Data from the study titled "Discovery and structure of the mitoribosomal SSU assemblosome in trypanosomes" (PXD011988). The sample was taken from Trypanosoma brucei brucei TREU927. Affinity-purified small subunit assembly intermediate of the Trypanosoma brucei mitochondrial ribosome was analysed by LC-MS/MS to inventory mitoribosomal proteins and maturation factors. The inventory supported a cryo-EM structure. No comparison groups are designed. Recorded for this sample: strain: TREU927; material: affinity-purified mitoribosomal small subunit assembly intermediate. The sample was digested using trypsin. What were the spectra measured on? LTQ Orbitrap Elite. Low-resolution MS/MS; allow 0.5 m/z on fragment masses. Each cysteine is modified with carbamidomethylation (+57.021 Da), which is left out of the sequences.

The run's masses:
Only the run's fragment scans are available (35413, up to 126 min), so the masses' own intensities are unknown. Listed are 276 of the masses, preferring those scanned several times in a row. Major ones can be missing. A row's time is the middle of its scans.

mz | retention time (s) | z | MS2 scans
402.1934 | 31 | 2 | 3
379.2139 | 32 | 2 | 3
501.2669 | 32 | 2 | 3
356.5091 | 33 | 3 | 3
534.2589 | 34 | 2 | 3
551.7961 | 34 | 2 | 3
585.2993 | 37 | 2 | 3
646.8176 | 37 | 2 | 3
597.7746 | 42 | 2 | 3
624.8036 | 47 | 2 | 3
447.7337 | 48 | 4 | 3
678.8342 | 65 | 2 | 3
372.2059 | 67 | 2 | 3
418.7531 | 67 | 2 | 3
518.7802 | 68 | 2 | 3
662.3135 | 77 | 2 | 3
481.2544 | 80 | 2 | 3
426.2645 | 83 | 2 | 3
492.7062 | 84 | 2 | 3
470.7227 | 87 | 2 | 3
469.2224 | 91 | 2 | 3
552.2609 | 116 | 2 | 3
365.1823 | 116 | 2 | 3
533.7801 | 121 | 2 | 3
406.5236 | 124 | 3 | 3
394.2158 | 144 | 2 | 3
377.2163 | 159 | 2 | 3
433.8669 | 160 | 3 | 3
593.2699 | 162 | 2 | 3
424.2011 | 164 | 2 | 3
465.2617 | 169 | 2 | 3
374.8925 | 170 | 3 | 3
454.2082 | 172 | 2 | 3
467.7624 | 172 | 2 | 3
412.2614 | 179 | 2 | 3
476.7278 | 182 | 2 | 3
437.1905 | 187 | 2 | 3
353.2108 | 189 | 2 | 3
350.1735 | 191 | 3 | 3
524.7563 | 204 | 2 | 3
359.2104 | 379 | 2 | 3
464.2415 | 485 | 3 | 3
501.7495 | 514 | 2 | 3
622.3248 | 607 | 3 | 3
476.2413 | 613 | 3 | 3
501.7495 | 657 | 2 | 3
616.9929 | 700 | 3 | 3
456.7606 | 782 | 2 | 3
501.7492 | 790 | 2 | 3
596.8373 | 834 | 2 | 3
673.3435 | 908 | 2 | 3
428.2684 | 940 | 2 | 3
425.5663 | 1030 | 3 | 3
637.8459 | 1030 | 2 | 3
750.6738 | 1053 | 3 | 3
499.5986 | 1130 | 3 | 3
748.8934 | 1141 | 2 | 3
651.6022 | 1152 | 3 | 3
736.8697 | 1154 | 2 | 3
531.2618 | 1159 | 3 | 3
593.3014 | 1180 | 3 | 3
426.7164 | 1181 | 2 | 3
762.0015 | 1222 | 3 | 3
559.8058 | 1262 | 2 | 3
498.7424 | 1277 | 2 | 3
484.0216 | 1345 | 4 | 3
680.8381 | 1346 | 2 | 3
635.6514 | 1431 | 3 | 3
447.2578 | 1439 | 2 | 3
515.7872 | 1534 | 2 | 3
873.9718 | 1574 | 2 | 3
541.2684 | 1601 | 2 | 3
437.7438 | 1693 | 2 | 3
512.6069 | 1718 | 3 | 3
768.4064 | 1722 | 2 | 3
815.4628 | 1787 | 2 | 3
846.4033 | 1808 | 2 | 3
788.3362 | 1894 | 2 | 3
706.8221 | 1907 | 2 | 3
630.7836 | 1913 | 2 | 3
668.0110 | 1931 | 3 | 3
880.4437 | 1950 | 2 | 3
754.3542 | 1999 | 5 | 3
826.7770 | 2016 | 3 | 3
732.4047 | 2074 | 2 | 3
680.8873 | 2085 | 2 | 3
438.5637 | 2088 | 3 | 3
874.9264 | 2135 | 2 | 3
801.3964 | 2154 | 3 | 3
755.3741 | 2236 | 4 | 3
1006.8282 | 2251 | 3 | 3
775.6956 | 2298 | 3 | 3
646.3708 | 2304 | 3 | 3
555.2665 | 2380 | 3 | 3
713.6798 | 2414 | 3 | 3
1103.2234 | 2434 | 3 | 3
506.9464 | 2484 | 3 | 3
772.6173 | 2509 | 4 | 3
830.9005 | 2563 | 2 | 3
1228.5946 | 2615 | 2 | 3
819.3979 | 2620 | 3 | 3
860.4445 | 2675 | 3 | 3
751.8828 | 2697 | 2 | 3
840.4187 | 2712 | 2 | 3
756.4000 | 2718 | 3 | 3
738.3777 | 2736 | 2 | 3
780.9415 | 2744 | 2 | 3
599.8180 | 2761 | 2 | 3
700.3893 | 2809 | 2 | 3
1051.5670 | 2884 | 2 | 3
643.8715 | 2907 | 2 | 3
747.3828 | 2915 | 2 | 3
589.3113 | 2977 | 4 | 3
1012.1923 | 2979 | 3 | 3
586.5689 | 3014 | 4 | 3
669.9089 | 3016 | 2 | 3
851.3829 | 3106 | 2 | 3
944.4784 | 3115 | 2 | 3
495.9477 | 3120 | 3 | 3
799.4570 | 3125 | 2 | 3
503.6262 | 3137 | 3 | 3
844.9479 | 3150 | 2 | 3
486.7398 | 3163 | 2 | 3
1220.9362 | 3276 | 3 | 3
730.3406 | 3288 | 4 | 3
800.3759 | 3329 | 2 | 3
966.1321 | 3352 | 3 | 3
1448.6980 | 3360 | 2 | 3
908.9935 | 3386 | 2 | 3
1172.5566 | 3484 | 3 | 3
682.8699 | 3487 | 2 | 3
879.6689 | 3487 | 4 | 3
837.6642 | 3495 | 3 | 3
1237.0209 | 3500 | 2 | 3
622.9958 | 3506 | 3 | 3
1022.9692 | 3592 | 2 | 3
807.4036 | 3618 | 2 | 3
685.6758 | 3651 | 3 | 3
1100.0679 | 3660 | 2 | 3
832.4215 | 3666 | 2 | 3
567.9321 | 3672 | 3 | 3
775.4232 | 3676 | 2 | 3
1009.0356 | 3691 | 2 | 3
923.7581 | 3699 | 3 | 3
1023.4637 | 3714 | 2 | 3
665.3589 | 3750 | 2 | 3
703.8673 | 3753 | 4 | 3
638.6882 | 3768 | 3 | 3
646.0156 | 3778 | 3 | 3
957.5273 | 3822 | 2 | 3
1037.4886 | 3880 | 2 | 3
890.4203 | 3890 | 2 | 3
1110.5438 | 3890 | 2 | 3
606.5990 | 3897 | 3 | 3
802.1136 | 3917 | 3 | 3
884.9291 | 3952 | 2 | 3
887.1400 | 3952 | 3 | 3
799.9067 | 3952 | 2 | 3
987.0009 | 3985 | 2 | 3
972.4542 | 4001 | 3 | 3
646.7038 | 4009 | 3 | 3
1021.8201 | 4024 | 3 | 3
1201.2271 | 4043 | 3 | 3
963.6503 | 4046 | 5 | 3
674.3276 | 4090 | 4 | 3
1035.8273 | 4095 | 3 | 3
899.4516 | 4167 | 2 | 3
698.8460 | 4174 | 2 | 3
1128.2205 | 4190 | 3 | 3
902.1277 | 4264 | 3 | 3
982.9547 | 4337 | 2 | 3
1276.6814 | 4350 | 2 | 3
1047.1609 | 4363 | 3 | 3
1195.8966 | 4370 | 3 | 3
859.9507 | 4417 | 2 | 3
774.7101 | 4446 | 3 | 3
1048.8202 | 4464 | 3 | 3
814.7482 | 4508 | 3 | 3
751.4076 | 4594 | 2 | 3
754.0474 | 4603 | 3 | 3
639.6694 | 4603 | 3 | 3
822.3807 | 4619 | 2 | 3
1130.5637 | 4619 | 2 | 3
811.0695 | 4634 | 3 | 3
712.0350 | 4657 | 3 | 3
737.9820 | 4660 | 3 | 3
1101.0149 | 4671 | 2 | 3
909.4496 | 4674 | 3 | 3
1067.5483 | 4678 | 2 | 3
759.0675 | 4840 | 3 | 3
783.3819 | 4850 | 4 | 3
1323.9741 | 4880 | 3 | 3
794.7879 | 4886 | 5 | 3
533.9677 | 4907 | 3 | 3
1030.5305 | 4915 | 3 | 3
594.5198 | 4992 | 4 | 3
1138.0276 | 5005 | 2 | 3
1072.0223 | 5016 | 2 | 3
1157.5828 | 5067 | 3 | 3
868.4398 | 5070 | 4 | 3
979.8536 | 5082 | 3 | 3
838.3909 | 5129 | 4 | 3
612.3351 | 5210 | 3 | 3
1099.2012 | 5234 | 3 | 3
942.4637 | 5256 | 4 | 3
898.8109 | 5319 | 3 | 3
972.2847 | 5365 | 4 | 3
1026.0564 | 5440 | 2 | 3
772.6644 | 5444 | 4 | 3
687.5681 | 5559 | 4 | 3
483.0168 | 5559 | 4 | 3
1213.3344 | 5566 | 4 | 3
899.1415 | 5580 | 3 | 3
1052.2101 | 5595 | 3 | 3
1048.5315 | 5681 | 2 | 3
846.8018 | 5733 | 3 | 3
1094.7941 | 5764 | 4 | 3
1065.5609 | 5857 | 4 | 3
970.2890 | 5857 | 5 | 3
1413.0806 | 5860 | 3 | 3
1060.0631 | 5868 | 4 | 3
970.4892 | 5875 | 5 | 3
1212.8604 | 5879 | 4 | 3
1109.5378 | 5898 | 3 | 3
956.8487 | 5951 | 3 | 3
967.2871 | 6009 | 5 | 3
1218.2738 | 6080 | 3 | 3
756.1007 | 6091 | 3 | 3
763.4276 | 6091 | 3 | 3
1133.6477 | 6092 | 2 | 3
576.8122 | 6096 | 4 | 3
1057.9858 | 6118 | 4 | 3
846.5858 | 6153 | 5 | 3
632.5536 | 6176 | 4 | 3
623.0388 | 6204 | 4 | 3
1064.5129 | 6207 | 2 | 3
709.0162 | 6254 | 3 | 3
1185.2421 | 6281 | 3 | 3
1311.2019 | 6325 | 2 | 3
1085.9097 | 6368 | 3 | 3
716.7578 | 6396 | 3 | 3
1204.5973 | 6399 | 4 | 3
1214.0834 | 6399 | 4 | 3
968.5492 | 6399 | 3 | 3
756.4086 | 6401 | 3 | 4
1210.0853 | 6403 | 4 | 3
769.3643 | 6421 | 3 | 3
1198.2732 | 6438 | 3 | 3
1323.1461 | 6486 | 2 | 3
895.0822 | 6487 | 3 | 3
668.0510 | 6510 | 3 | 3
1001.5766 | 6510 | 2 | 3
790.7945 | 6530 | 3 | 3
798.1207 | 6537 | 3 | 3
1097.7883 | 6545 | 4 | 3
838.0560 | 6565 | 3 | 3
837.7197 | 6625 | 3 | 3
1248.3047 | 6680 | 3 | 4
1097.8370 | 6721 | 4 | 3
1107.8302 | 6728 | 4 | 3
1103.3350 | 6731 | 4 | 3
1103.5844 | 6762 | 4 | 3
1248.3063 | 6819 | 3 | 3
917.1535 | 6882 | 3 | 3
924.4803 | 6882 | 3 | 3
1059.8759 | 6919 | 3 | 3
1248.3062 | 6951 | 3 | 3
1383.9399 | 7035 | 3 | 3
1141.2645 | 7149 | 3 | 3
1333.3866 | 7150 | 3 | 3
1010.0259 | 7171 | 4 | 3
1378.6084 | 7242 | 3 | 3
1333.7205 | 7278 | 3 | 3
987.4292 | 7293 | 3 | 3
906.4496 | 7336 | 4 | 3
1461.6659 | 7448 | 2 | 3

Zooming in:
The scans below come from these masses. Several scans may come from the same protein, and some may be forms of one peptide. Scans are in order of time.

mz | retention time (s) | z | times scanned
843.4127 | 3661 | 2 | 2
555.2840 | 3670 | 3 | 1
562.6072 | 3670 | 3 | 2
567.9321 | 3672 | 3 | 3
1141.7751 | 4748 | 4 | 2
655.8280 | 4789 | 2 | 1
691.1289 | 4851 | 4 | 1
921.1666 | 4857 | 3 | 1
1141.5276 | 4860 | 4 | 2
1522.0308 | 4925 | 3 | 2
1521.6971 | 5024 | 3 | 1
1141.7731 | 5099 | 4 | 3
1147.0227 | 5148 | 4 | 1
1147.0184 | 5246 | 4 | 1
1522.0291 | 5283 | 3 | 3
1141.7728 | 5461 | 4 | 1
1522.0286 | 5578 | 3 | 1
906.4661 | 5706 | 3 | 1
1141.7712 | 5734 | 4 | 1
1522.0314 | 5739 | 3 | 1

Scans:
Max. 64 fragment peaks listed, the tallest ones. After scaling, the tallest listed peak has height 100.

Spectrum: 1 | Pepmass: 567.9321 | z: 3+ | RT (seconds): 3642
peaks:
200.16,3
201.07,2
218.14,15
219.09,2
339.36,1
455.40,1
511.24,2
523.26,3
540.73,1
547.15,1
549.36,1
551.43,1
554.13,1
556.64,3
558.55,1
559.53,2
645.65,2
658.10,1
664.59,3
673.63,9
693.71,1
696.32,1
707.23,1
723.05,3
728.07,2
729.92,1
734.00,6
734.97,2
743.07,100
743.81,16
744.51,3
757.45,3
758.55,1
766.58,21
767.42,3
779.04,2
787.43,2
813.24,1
Assignment: GLSVPELTQQMFDAK + a calcium ion in place of two protons (+37.947 Da) (site open) (40%)
From: Tubulin beta chain (TB927.1.2330, Q4GYY6), if the peptide is right
Identified fragments: b13^2 743.07 | y13^2 766.58 | y2 218.14 | y11^2 673.63 | b13-18^2 734.00 | y2-18 200.16 | y13-18^2 757.45 | y12^2 723.05

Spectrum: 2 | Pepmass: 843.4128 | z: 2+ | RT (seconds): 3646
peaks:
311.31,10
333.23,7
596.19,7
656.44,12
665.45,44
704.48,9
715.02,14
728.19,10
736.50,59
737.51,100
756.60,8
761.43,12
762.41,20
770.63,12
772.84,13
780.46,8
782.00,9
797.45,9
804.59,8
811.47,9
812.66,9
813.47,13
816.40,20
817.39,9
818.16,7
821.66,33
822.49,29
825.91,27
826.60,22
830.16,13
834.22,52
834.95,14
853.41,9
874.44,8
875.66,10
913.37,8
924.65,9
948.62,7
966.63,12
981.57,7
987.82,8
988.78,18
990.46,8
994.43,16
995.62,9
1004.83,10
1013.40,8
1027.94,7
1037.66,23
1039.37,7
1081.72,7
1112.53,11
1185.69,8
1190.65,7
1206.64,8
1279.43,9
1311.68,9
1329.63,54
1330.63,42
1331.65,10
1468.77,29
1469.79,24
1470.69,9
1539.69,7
Assignment: unknown

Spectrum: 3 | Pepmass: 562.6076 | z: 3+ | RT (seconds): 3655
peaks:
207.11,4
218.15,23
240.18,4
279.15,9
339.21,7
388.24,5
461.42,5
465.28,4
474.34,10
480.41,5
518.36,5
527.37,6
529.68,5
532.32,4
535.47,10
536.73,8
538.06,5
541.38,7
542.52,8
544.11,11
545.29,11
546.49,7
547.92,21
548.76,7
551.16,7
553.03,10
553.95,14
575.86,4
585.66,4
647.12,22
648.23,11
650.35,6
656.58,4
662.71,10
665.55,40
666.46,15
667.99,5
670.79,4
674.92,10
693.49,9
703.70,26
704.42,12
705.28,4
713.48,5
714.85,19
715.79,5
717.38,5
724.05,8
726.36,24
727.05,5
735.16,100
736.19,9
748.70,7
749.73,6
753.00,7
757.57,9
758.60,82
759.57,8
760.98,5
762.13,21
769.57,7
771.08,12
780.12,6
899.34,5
Assignment: GLSVPELTQQMFDAK plus a sodium ion in place of a proton (+21.982 Da), site not determined (40%)
From: Tubulin beta chain (TB927.1.2330, Q4GYY6), if the peptide is right
Identified fragments: b13^2 735.16 | y13^2 758.60 | y11^2 665.55 | y2 218.15 | y12^2 714.85 | b9^2 474.34 | y9^2 541.38 | b4-18 339.21 | b3-18 240.18

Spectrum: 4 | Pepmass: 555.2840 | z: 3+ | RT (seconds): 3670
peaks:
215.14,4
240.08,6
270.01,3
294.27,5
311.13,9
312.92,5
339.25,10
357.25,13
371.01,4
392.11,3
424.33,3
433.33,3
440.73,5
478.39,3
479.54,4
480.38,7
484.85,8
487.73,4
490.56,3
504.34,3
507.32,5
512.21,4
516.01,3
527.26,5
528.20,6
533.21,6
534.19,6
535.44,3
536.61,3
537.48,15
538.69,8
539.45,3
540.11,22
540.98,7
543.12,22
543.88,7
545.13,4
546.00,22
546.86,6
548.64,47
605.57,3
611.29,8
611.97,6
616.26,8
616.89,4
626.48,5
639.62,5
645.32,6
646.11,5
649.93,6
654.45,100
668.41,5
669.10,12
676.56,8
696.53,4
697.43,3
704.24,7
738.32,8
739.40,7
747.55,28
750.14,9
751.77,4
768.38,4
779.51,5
Assignment: GLSVPELTQQMFDAK (99%)
From: Tubulin beta chain (TB927.1.2330, Q4GYY6)
Identified fragments: y11^2 654.45 | y13^2 747.55 | b4 357.25 | b4-18 339.25 | y8^2 484.85 | y5 611.29 | y4 480.38 | b7 696.53

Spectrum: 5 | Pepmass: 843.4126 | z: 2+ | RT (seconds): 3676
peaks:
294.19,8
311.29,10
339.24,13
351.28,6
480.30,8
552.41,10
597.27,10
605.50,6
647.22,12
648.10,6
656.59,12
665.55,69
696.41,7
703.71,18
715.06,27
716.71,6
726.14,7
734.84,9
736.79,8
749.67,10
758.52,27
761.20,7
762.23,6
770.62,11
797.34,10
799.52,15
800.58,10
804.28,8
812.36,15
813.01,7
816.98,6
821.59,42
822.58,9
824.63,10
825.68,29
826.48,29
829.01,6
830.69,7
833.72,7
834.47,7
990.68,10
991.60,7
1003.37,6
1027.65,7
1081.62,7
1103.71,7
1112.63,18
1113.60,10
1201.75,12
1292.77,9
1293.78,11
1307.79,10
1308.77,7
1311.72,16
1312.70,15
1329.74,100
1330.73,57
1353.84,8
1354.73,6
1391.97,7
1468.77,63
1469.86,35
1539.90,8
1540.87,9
Assignment: unidentified

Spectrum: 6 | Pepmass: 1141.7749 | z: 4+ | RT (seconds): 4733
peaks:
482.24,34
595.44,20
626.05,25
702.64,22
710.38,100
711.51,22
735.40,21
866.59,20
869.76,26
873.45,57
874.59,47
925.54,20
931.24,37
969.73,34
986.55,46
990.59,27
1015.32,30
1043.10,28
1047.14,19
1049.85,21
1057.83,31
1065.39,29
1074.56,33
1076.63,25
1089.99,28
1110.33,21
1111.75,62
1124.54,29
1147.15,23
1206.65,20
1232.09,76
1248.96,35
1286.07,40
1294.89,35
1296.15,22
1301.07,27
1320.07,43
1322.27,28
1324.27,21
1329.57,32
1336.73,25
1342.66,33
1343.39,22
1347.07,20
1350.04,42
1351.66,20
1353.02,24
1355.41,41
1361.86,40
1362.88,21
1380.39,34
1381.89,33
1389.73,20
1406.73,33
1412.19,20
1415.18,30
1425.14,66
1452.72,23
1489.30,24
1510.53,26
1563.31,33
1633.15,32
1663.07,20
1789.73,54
Assignment: VSDTVVEPYNTTLSVHQLVENSDESMCIDNEALYDICFR at M+1 (50%); else VSDTVVEPYN[Deamidated]TTLSVHQLVENSDESMCIDNEALYDICFR (20%); else VSDTVVEPYNTTLSVHQLVEN[Deamidated]SDESMCIDNEALYDICFR (5%)
From: Tubulin beta chain (TB927.1.2330, Q4GYY6), if the peptide is right
Identified fragments (top candidate): y5 710.38 | y6 873.45 | b32^2 1789.73 | y7 986.55 | y3 482.24 | b24^2 1329.57 | y8 1057.83 | b9 990.59 | y5 M+1 711.51 | y22^2 1347.07 | y4 595.44

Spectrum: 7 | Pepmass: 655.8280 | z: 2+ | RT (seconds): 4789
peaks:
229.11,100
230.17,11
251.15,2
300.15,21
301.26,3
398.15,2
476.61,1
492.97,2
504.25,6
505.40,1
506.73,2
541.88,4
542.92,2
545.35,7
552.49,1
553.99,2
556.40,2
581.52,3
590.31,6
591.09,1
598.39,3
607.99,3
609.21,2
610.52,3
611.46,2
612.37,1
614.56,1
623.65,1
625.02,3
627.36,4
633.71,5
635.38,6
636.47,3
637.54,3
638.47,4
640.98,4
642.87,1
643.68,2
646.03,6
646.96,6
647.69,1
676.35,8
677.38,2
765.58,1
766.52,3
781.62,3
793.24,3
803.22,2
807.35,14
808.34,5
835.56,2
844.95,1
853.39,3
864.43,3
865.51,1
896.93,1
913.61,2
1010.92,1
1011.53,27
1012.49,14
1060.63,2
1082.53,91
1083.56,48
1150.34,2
Assignment: LHFFMMGFAPL (99%)
From: Tubulin beta chain (TB927.1.2330, Q4GYY6)
Identified fragments: y2 229.11 | b9 1082.53 | b9 M+1 1083.56 | b8 1011.53 | y3 300.15 | b6 807.35 | b8 M+1 1012.49 | b5 676.35 | b4 545.35 | y5 504.25 | y6 635.38 | parent-18^2 646.96 | b6 M+1 808.34 | y7 766.52 | b7 864.43 | b5 M+1 677.38 | y5 M+1 505.40 | b7 M+1 865.51

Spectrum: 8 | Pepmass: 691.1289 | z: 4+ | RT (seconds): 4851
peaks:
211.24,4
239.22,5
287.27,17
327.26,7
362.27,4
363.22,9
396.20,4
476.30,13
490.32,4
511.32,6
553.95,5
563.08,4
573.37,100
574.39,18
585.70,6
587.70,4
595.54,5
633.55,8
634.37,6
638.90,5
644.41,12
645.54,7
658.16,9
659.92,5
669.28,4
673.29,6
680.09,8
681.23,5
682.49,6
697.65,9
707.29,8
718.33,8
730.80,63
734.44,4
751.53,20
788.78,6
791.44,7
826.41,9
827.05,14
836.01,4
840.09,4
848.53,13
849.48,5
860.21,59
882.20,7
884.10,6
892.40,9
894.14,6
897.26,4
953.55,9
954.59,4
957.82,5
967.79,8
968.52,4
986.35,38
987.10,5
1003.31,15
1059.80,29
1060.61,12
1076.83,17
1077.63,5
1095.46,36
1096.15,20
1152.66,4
Assignment: LAVNLVPFPRLHFFMMGFAPLTSR (99%)
From: Tubulin beta chain (TB927.1.2330, Q4GYY6)
Identified fragments: y5 573.37 | b19^3 730.80 | y22^3 860.21 | b17^2 986.35 | b19^2 1095.46 | b18^2 1059.80 | y5 M+1 574.39 | y18^2 1076.83 | y5^2 287.27 | y4 476.30 | y8 848.53 | y6 644.41 | b15^2 892.40 | y3 363.22 | b14^2 826.41 | y7 791.44 | b5 511.32 | y8 M+1 849.48 | y9^2 490.32 | y7^2 396.20

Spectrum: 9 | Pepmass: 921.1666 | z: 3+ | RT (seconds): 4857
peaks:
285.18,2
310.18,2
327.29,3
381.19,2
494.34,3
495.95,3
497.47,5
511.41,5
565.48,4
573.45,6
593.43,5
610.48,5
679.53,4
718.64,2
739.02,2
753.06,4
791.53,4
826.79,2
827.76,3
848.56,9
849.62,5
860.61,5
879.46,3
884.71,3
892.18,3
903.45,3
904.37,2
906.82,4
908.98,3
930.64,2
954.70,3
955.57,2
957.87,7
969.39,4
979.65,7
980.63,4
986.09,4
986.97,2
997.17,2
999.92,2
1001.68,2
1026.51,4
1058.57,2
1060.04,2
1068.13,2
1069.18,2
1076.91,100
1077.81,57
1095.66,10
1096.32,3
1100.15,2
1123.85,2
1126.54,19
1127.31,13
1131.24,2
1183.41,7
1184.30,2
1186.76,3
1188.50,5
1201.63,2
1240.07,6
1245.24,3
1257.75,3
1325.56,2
Same neutral mass as scan 8, in a different charge state and at about the same time. The peaks in common include scan 8's b5, b15^2, b17^2, y5, y7, y8 and y18^2.
Assignment: LAVNLVPFPRLHFFMMGFAPLTSR (99%)
From: Tubulin beta chain (TB927.1.2330, Q4GYY6)
Identified fragments: y18^2 1076.91 | y19^2 1126.54 | y8 848.56 | y9 979.65 | y5 573.45 | b6 610.48 | y8 M+1 849.62 | b5 511.41 | b6-17 593.43 | y7 791.53 | b13^2 753.06 | b17^2 986.09 | y9 M+1 980.63 | b5-17 494.34 | b15^2 892.18 | y11 1257.75 | y16^2 954.70

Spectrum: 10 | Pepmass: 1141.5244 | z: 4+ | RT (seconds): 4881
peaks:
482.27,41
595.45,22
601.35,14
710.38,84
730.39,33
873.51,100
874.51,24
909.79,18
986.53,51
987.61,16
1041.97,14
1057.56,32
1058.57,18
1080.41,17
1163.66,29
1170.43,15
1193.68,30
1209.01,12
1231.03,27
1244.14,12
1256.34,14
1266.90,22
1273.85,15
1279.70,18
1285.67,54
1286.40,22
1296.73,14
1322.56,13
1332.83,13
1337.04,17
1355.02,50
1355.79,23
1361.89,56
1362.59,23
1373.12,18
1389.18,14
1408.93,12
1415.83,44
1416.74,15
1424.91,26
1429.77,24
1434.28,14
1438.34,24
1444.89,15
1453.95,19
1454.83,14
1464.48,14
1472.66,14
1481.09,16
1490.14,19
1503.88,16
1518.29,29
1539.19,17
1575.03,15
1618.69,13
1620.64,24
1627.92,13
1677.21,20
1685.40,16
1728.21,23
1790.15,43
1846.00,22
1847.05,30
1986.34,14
Assignment: VSDTVVEPYNTTLSVHQLVENSDESMCIDNEALYDICFR (90%)
From: Tubulin beta chain (TB927.1.2330, Q4GYY6)
Identified fragments: y6 873.51 | y5 710.38 | y7 986.53 | y34^3 1355.02 | y11 1415.83 | y3 482.27 | b7 730.39 | y8 1057.56 | b21^2 1163.66 | b27^2 1518.29 | y6 M+1 874.51 | b26^2 1438.34 | y4 595.45 | b33^2 1846.00 | y8 M+1 1058.57 | b25^2 1373.12 | y7 M+1 987.61 | b28^2 1575.03 | y11 M+1 1416.74 | b19^2 1041.97 | b6 601.35

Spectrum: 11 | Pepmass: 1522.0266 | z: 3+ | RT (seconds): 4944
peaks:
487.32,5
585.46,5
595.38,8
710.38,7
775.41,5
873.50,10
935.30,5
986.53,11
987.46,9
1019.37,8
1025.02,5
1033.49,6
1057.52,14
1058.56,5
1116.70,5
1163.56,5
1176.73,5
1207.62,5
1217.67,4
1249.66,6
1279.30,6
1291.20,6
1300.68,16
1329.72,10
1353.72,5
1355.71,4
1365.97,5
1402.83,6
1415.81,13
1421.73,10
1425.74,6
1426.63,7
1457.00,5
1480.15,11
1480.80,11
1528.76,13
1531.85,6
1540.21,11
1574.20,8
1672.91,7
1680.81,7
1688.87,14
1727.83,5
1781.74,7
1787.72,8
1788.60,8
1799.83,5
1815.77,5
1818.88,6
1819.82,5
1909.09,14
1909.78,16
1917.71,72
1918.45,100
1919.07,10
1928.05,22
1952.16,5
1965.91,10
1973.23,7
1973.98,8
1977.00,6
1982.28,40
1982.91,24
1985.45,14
Relative to scan 10, the neutral mass is about 0.99 Da heavier. Recurring here: that scan's y4, y5, y6, y7, y8 and y11.
Assignment: VSDTVVEPYNTTLSVHQLVEN[Deamidated]SDESMCIDNEALYDICFR (65%); else VSDTVVEPYNTTLSVHQ[Deamidated]LVENSDESMCIDNEALYDICFR (5%)
From: Tubulin beta chain (TB927.1.2330, Q4GYY6), if the peptide is right
Identified fragments (top candidate): y32^2 1917.71 | y33^2 1982.28 | b34^2 1928.05 | y10 1300.68 | y8 1057.52 | y32-18^2 1909.09 | y13 1688.87 | b35^2 1985.45 | y11 1415.81 | y12 1528.76 | y24^2 1480.15 | y7 986.53 | b24^2 1329.72 | y6 873.50 | b34-18^2 1919.07 | y36^3 1421.73 | y30^2 1787.72 | y4 595.38 | y5 710.38 | y21^2 1291.20 | y8 M+1 1058.56 | b22^2 1207.62

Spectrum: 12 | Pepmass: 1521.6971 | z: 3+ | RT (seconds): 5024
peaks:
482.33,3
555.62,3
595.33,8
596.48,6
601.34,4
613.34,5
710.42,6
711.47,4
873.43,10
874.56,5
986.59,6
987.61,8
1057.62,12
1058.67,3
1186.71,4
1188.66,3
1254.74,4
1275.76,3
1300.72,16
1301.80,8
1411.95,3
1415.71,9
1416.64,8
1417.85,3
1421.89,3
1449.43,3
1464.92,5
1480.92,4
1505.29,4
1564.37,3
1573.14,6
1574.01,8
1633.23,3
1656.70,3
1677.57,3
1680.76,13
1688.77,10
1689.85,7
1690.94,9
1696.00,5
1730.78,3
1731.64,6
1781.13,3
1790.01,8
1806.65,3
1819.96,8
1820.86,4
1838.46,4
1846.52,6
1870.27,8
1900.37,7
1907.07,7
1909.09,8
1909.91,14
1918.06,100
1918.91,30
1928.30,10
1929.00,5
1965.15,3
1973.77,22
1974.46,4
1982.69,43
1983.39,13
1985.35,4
Same neutral mass as scan 10, in a different charge state, but 2 min later. The peaks in common include that scan's b6, y3, y4, y5, y6, y7, y8 and y11.
Assignment: VSDTVVEPYNTTLSVHQLVENSDESMCIDNEALYDICFR (90%)
From: Tubulin beta chain (TB927.1.2330, Q4GYY6)
Identified fragments: y33-17^2 1973.77 | y10 1300.72 | y8 1057.62 | y13 1688.77 | y6 873.43 | y11 1415.71 | y4 595.33 | y10 M+1 1301.80 | y11 M+1 1416.64 | y14 1819.96 | y15 1907.07 | y13 M+1 1689.85 | y5 710.42 | y7 986.59 | y6 M+1 874.56 | y9 1186.71 | b6 601.34 | y14 M+1 1820.86 | y3 482.33 | b11-17 1188.66 | y8 M+1 1058.67

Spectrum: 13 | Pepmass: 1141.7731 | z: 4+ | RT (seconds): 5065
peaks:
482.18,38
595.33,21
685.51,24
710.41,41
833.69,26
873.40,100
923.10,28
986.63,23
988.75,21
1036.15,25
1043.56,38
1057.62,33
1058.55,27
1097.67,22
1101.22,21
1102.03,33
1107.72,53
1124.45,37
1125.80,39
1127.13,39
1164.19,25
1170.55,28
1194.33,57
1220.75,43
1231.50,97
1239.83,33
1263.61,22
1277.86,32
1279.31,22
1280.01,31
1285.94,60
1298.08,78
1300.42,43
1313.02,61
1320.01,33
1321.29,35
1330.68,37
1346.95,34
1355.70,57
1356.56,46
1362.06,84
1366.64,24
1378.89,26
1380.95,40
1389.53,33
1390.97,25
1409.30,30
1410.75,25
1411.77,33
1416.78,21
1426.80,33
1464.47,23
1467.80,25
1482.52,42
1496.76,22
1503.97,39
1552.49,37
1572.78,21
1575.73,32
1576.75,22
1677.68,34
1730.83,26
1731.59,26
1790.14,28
Assignment: VSDTVVEPYNTTLSVHQLVENSDESMCIDNEALYDICFR at M+1 (65%); else VSDTVVEPYNTTLSVHQLVENSDESMCIDN[Deamidated]EALYDICFR (5%); else VSDTVVEPYN[Deamidated]TTLSVHQLVENSDESMCIDNEALYDICFR (5%)
From: Tubulin beta chain (TB927.1.2330, Q4GYY6), if the peptide is right
Identified fragments (top candidate): y6 873.40 | y10 1300.42 | y5 710.41 | y3 482.18 | y22^2 1346.95 | y8 1057.62 | y8 M+1 1058.55 | y7 986.63 | b20-18^2 1097.67 | y4 595.33 | y26^2 1572.78

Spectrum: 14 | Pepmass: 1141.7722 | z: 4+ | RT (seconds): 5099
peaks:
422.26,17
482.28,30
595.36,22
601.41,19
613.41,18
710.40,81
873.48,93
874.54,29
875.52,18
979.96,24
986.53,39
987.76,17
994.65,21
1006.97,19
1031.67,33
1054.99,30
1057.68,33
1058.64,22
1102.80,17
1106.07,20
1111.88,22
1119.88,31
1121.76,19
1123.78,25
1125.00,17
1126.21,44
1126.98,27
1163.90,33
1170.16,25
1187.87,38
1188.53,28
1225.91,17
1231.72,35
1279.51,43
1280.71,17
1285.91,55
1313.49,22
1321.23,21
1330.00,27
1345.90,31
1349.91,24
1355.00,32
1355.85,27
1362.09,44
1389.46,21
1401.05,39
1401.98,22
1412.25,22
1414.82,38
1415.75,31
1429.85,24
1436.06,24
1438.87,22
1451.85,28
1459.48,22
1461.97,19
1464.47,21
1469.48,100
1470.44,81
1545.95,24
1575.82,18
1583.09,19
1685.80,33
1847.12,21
Assignment: VSDTVVEPYNTTLSVHQLVENSDESMCIDNEALYDICFR at M+1 (70%); else VSDTVVEPYNTTLSVHQLVEN[Deamidated]SDESMCIDNEALYDICFR (5%)
From: Tubulin beta chain (TB927.1.2330, Q4GYY6), if the peptide is right
Identified fragments (top candidate): y6 873.48 | y5 710.40 | y7 986.53 | b21^2 1163.90 | y8 1057.68 | y34^3 1355.00 | y3 482.28 | y6 M+1 874.54 | b11-17 1188.53 | y8 M+1 1058.64 | y4 595.36 | b6 601.41

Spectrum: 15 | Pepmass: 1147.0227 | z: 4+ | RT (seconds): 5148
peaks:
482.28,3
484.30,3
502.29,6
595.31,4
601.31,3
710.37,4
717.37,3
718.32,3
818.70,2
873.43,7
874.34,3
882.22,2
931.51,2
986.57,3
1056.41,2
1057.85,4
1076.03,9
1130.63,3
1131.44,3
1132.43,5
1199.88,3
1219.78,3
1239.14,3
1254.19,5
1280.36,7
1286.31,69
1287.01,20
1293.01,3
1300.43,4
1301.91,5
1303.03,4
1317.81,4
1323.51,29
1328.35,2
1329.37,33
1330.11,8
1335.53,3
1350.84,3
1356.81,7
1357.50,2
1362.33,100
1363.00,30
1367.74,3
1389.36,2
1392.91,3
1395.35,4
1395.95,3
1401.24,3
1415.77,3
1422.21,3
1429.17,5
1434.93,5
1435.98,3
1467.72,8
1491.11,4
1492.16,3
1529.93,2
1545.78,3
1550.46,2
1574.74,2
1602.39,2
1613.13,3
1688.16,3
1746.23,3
Compared with scan 12, the neutral mass is about 21.99 Da heavier. The peaks in common include that scan's b6, y3, y4, y5, y6 and y7.
Assignment: VSDTVVEPYNTTLSVHQLVENSDESMCIDNEALYDICFR and a sodium ion in place of a proton (+21.982 Da), position not fixed by the fragments (90%)
From: Tubulin beta chain (TB927.1.2330, Q4GYY6)
Identified fragments: y34^3 1362.33 | y32^3 1286.31 | b24^2 1329.37 | y6 873.43 | b5 502.29 | y4 595.31 | y5 710.37 | y7 986.57 | b5-18 484.30 | b6 601.31 | y3 482.28 | y18^2 1130.63 | y6 M+1 874.34 | y23^2 1422.21

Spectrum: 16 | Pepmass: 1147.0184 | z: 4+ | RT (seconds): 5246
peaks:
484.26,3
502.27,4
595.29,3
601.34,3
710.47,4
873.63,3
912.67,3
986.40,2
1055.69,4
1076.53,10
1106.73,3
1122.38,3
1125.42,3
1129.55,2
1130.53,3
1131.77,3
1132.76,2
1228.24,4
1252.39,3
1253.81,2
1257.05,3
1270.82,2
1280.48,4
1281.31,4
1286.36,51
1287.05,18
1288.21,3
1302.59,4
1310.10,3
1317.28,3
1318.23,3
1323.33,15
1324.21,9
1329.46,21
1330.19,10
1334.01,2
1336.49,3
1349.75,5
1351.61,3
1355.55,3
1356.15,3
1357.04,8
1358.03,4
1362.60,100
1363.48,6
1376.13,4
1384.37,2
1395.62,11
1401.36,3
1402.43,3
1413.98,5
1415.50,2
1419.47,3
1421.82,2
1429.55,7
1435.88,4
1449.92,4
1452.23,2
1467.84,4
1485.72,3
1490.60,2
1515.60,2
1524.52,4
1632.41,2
Assignment: VSDTVVEPYNTTLSVHQLVENSDESMCIDNEALYDICFR, carrying a sodium ion in place of a proton (+21.982 Da) at an undetermined site (40%)
From: Tubulin beta chain (TB927.1.2330, Q4GYY6), if the peptide is right
Identified fragments: y32^3 1286.36 | b24^2 1329.46 | y33-18^3 or y33-17^3 1323.33 | a10 1076.53 | b5 502.27 | b5-18 484.26 | y4 595.29 | b6 601.34 | b20^2 1106.73 | y7 986.40 | b29^2 1632.41

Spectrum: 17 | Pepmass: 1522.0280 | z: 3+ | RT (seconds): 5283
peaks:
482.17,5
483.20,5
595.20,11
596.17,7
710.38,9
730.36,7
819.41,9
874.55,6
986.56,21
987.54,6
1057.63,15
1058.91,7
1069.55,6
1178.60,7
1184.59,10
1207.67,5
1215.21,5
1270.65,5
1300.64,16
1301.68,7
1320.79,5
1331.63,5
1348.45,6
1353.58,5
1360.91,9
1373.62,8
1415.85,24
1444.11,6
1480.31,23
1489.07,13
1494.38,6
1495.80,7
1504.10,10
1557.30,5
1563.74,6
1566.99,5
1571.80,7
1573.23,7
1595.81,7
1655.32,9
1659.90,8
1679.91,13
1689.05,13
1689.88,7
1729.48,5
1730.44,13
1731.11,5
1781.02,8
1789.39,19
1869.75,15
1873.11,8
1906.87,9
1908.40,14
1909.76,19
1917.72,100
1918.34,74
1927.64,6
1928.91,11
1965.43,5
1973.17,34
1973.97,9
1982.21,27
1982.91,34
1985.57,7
Against scan 12, this peptide measures about 0.99 Da heavier. Shared peaks include scan 12's y3, y4, y5, y7, y8, y10, y11 and y15.
Assignment: VSDTVVEPYNTTLSVHQLVEN[Deamidated]SDESMCIDNEALYDICFR (55%); else VSDTVVEPYNTTLSVHQ[Deamidated]LVENSDESMCIDNEALYDICFR (20%); else VSDTVVEPYNTTLSVHQLVENSDESMCIDNEALYDICFR at M+1 (5%)
From: Tubulin beta chain (TB927.1.2330, Q4GYY6)
Identified fragments (top candidate): y32^2 1917.72 | y33^2 1982.21 | y11 1415.85 | y24^2 1480.31 | y7 986.56 | y10 1300.64 | y8 1057.63 | y31^2 1869.75 | y38^3 1489.07 | y4 595.20 | y5 710.38 | y15 1906.87 | b32-18^2 1781.02 | y10 M+1 1301.68 | b7 730.36 | y26^2 1573.23 | b35^2 1985.57 | y7 M+1 987.54 | b24-18^2 1320.79 | y29^2 1731.11 | y3 482.17 | b22^2 1207.67

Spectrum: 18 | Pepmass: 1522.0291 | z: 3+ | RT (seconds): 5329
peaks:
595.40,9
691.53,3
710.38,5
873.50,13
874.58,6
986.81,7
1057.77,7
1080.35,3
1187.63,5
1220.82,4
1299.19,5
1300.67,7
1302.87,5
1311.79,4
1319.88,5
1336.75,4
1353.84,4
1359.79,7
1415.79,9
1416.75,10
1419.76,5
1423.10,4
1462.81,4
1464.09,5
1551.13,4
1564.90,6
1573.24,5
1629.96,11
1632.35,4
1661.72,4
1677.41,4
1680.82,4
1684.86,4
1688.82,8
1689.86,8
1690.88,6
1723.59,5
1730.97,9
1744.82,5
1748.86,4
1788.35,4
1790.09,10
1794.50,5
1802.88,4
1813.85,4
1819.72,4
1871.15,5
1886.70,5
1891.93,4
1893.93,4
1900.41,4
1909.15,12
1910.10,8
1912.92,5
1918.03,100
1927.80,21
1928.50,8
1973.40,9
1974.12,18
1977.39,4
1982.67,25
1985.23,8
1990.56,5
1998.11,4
Compared with scan 12, the neutral mass is about 1.00 Da heavier. The peaks in common include that scan's y4, y5, y6, y10, y11 and y13.
Assignment: VSDTVVEPYNTTLSVHQLVEN[Deamidated]SDESMCIDNEALYDICFR (65%); else VSDTVVEPYNTTLSVHQ[Deamidated]LVENSDESMCIDNEALYDICFR (10%)
From: Tubulin beta chain (TB927.1.2330, Q4GYY6), if the peptide is right
Identified fragments (top candidate): y32^2 1918.03 | y33^2 1982.67 | b34^2 1927.80 | y6 873.50 | y32-18^2 1909.15 | y27^2 1629.96 | b32^2 1790.09 | y33-18^2 1973.40 | y29^2 1730.97 | y4 595.40 | y11 1415.79 | y13 1688.82 | y10 1300.67 | y6 M+1 874.58 | y26^2 1573.24 | y5 710.38 | b17 1871.15 | b11-18 1187.63 | b13 1419.76 | y14-17 1802.88

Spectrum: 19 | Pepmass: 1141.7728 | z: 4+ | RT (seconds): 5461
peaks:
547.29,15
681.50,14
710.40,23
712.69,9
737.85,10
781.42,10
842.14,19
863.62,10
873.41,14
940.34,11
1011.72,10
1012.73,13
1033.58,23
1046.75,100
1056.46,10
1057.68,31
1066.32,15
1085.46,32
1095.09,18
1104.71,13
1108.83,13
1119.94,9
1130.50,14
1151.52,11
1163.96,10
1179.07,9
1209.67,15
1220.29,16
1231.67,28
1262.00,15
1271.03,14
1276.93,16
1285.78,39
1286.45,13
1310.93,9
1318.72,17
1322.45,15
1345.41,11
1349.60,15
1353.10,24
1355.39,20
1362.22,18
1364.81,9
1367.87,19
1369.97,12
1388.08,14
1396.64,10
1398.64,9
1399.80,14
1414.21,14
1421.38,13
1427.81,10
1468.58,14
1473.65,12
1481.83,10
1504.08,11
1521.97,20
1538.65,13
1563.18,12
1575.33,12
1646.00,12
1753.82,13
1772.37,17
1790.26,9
Assignment: VSDTVVEPYNTTLSVHQLVENSDESMCIDNEALYDICFR at M+1 (45%)
From: Tubulin beta chain (TB927.1.2330, Q4GYY6), if the peptide is right
Identified fragments: y8 1057.68 | y5 710.40 | y6 873.41 | b31^2 1753.82 | b10 1104.71 | b21^2 1163.96 | y11-17 1398.64

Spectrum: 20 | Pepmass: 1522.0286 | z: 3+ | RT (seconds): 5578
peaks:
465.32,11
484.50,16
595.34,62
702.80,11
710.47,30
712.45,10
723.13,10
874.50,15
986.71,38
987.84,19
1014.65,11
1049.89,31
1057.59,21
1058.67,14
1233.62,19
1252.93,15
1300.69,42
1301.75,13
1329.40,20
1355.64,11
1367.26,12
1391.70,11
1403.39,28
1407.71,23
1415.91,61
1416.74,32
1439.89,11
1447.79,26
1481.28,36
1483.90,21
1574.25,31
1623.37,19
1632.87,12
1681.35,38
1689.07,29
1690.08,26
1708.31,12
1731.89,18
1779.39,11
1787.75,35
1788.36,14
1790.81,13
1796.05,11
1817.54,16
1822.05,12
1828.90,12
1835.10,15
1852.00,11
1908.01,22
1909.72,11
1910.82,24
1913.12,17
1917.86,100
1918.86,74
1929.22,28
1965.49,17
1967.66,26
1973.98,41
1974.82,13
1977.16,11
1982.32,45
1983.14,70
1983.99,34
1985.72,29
Assignment: VSDTVVEPYNTTLSVHQLVEN[Deamidated]SDESMCIDNEALYDICFR (35%); else VSDTVVEPYN[Deamidated]TTLSVHQLVENSDESMCIDNEALYDICFR (15%); else VSDTVVEPYNTTLSVHQLVENSDESMCIDN[Deamidated]EALYDICFR (15%); else VSDTVVEPYNTTLSVHQ[Deamidated]LVENSDESMCIDNEALYDICFR (5%)
From: Tubulin beta chain (TB927.1.2330, Q4GYY6), if the peptide is right
Identified fragments (top candidate): y32^2 1917.86 | y4 595.34 | y11 1415.91 | y33^2 1982.32 | y10 1300.69 | y7 986.71 | y30^2 1787.75 | y11 M+1 1416.74 | y5 710.47 | y13 1689.07 | b35^2 1985.72 | y8 1057.59 | y7 M+1 987.84 | b5-18 484.50 | y8 M+1 1058.67 | y10 M+1 1301.75 | b29^2 1632.87 | y3-17 465.32 | b7-18 712.45

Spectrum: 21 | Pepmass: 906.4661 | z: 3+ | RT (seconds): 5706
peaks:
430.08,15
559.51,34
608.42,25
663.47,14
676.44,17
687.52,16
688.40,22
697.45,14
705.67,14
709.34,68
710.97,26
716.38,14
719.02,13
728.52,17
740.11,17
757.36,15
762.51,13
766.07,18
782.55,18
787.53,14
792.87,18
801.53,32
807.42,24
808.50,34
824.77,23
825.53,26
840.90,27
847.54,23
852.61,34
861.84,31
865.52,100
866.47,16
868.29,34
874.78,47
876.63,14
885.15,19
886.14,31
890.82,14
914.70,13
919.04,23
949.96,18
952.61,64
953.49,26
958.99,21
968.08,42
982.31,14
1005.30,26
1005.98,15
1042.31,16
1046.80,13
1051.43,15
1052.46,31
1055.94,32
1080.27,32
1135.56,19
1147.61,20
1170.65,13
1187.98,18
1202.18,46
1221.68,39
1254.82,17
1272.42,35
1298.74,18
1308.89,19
Assignment: LTTPTFGDLNHLVSAVVSGVTCCLR (90%)
From: Tubulin beta chain (TB927.1.2330, Q4GYY6)
Identified fragments: y7 865.52 | y5 709.34 | y8 952.61 | b17-18^2 874.78 | y11 1221.68 | b24^2 1272.42 | y6 808.50 | b21^2 1055.94 | y22^3 801.53 | b20^2 1005.30 | y8 M+1 953.49 | y4 608.42 | y7-18 847.54 | y12 1308.89 | b14-18^2 740.11 | y7 M+1 866.47 | b13^2 705.67 | b21-18^2 1046.80

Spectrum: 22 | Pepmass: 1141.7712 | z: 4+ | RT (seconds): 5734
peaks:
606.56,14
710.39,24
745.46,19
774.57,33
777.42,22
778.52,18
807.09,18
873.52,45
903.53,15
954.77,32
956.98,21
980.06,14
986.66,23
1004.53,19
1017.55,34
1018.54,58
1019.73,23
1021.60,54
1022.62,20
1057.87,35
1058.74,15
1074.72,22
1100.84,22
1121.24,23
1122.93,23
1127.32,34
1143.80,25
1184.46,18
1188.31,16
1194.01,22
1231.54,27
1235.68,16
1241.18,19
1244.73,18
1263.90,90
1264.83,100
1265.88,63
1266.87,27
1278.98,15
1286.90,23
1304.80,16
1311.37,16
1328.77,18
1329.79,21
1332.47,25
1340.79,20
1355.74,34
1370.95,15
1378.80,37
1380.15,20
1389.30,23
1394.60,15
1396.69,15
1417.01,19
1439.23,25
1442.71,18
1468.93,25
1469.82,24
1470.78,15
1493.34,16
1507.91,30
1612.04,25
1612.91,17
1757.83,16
Assignment: VSDTVVEPYNTTLSVHQLVENSDESMCIDNEALYDICFR at M+1 (40%); else VSDTVVEPYN[Deamidated]TTLSVHQLVENSDESMCIDNEALYDICFR (5%); else VSDTVVEPYNTTLSVHQLVENSDESMCIDN[Deamidated]EALYDICFR (5%)
From: Tubulin beta chain (TB927.1.2330, Q4GYY6), if the peptide is right
Identified fragments (top candidate): b23^2 1264.83 | y16^2 1018.54 | y6 873.52 | y8 1057.87 | y5 710.39 | y7 986.66 | y20^2 1241.18 | y32^3 1278.98 | y8 M+1 1058.74

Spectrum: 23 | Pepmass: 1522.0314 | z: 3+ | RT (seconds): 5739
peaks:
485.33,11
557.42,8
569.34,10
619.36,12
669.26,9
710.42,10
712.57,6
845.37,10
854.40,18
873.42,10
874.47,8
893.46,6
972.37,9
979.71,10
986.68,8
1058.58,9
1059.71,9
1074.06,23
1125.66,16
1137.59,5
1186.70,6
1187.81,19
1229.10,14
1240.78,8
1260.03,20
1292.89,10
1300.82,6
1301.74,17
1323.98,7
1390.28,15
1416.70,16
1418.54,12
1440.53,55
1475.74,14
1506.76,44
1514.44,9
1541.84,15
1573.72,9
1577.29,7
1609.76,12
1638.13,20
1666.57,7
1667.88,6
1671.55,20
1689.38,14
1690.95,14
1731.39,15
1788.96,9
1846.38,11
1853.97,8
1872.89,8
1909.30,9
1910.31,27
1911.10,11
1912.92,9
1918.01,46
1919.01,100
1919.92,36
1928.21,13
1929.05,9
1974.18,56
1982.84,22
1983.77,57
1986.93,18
Compared with scan 12, the neutral mass is about 1.00 Da heavier. The peaks in common include scan 12's y5, y6, y7 and y9.
Assignment: VSDTVVEPYNTTLSVHQLVENSDESMCIDN[Deamidated]EALYDICFR (75%)
From: Tubulin beta chain (TB927.1.2330, Q4GYY6), if the peptide is right
Identified fragments: b34-18^2 1919.01 | b18 1983.77 | y32^2 1918.01 | b14 1506.76 | y33^2 1982.84 | y10 1301.74 | y11 1416.70 | b34^2 1928.21 | b33^2 1846.38 | y5 710.42 | y13^2 845.37 | y6 873.42 | b9-18 972.37 | y7 986.68 | b17-17 1853.97 | b7-18 712.57 | y9 1186.70

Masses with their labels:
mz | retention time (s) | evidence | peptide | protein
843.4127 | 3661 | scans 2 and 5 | unassigned | -
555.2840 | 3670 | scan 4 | GLSVPELTQQMFDAK | Tubulin beta chain (Q4GYY6)
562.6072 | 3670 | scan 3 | GLSVPELTQQMFDAK and a sodium ion in place of a proton (+21.982 Da), position not fixed by the fragments (only a guess) | Tubulin beta chain (Q4GYY6), if the peptide is right
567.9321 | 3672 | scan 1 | GLSVPELTQQMFDAK with a calcium ion in place of two protons (+37.947 Da) (unlocalised) (only a guess) | Tubulin beta chain (Q4GYY6), if the peptide is right
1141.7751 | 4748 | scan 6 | VSDTVVEPYNTTLSVHQLVENSDESMCIDNEALYDICFR at M+1 (only a guess) | Tubulin beta chain (Q4GYY6), if the peptide is right
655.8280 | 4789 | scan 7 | LHFFMMGFAPL | Tubulin beta chain (Q4GYY6)
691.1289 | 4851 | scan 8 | LAVNLVPFPRLHFFMMGFAPLTSR | Tubulin beta chain (Q4GYY6)
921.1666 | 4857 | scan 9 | LAVNLVPFPRLHFFMMGFAPLTSR | Tubulin beta chain (Q4GYY6)
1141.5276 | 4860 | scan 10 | VSDTVVEPYNTTLSVHQLVENSDESMCIDNEALYDICFR | Tubulin beta chain (Q4GYY6)
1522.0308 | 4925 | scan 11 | VSDTVVEPYNTTLSVHQLVEN[Deamidated]SDESMCIDNEALYDICFR (uncertain) | Tubulin beta chain (Q4GYY6), if the peptide is right
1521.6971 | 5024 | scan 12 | VSDTVVEPYNTTLSVHQLVENSDESMCIDNEALYDICFR | Tubulin beta chain (Q4GYY6)
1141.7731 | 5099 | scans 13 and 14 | VSDTVVEPYNTTLSVHQLVENSDESMCIDNEALYDICFR at M+1 (uncertain) | Tubulin beta chain (Q4GYY6), if the peptide is right
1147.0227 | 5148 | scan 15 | VSDTVVEPYNTTLSVHQLVENSDESMCIDNEALYDICFR with a sodium ion in place of a proton (+21.982 Da) (unlocalised) | Tubulin beta chain (Q4GYY6)
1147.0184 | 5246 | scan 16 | VSDTVVEPYNTTLSVHQLVENSDESMCIDNEALYDICFR, carrying a sodium ion in place of a proton (+21.982 Da) at an undetermined site (only a guess) | Tubulin beta chain (Q4GYY6), if the peptide is right
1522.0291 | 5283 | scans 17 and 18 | VSDTVVEPYNTTLSVHQLVEN[Deamidated]SDESMCIDNEALYDICFR (uncertain) | Tubulin beta chain (Q4GYY6), if the peptide is right
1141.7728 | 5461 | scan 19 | VSDTVVEPYNTTLSVHQLVENSDESMCIDNEALYDICFR at M+1 (only a guess) | Tubulin beta chain (Q4GYY6), if the peptide is right
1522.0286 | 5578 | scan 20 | VSDTVVEPYNTTLSVHQLVEN[Deamidated]SDESMCIDNEALYDICFR (only a guess) | Tubulin beta chain (Q4GYY6), if the peptide is right
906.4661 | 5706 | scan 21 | LTTPTFGDLNHLVSAVVSGVTCCLR | Tubulin beta chain (Q4GYY6)
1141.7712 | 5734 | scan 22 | VSDTVVEPYNTTLSVHQLVENSDESMCIDNEALYDICFR at M+1 (only a guess) | Tubulin beta chain (Q4GYY6), if the peptide is right
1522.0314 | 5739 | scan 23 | VSDTVVEPYNTTLSVHQLVENSDESMCIDN[Deamidated]EALYDICFR (uncertain) | Tubulin beta chain (Q4GYY6), if the peptide is right

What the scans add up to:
- Scans 4, 7, 8, 9, 10, 12, 15, 17 and 21: 5 peptides of Tubulin beta chain (TB927.1.2330, Q4GYY6). These scans cover residues 175-213, 217-241, 253-276 and 283-297 of its 442 residues. Scans 1, 3, 6, 11, 13, 14, 16, 18, 19, 20, 22 and 23 may belong here too.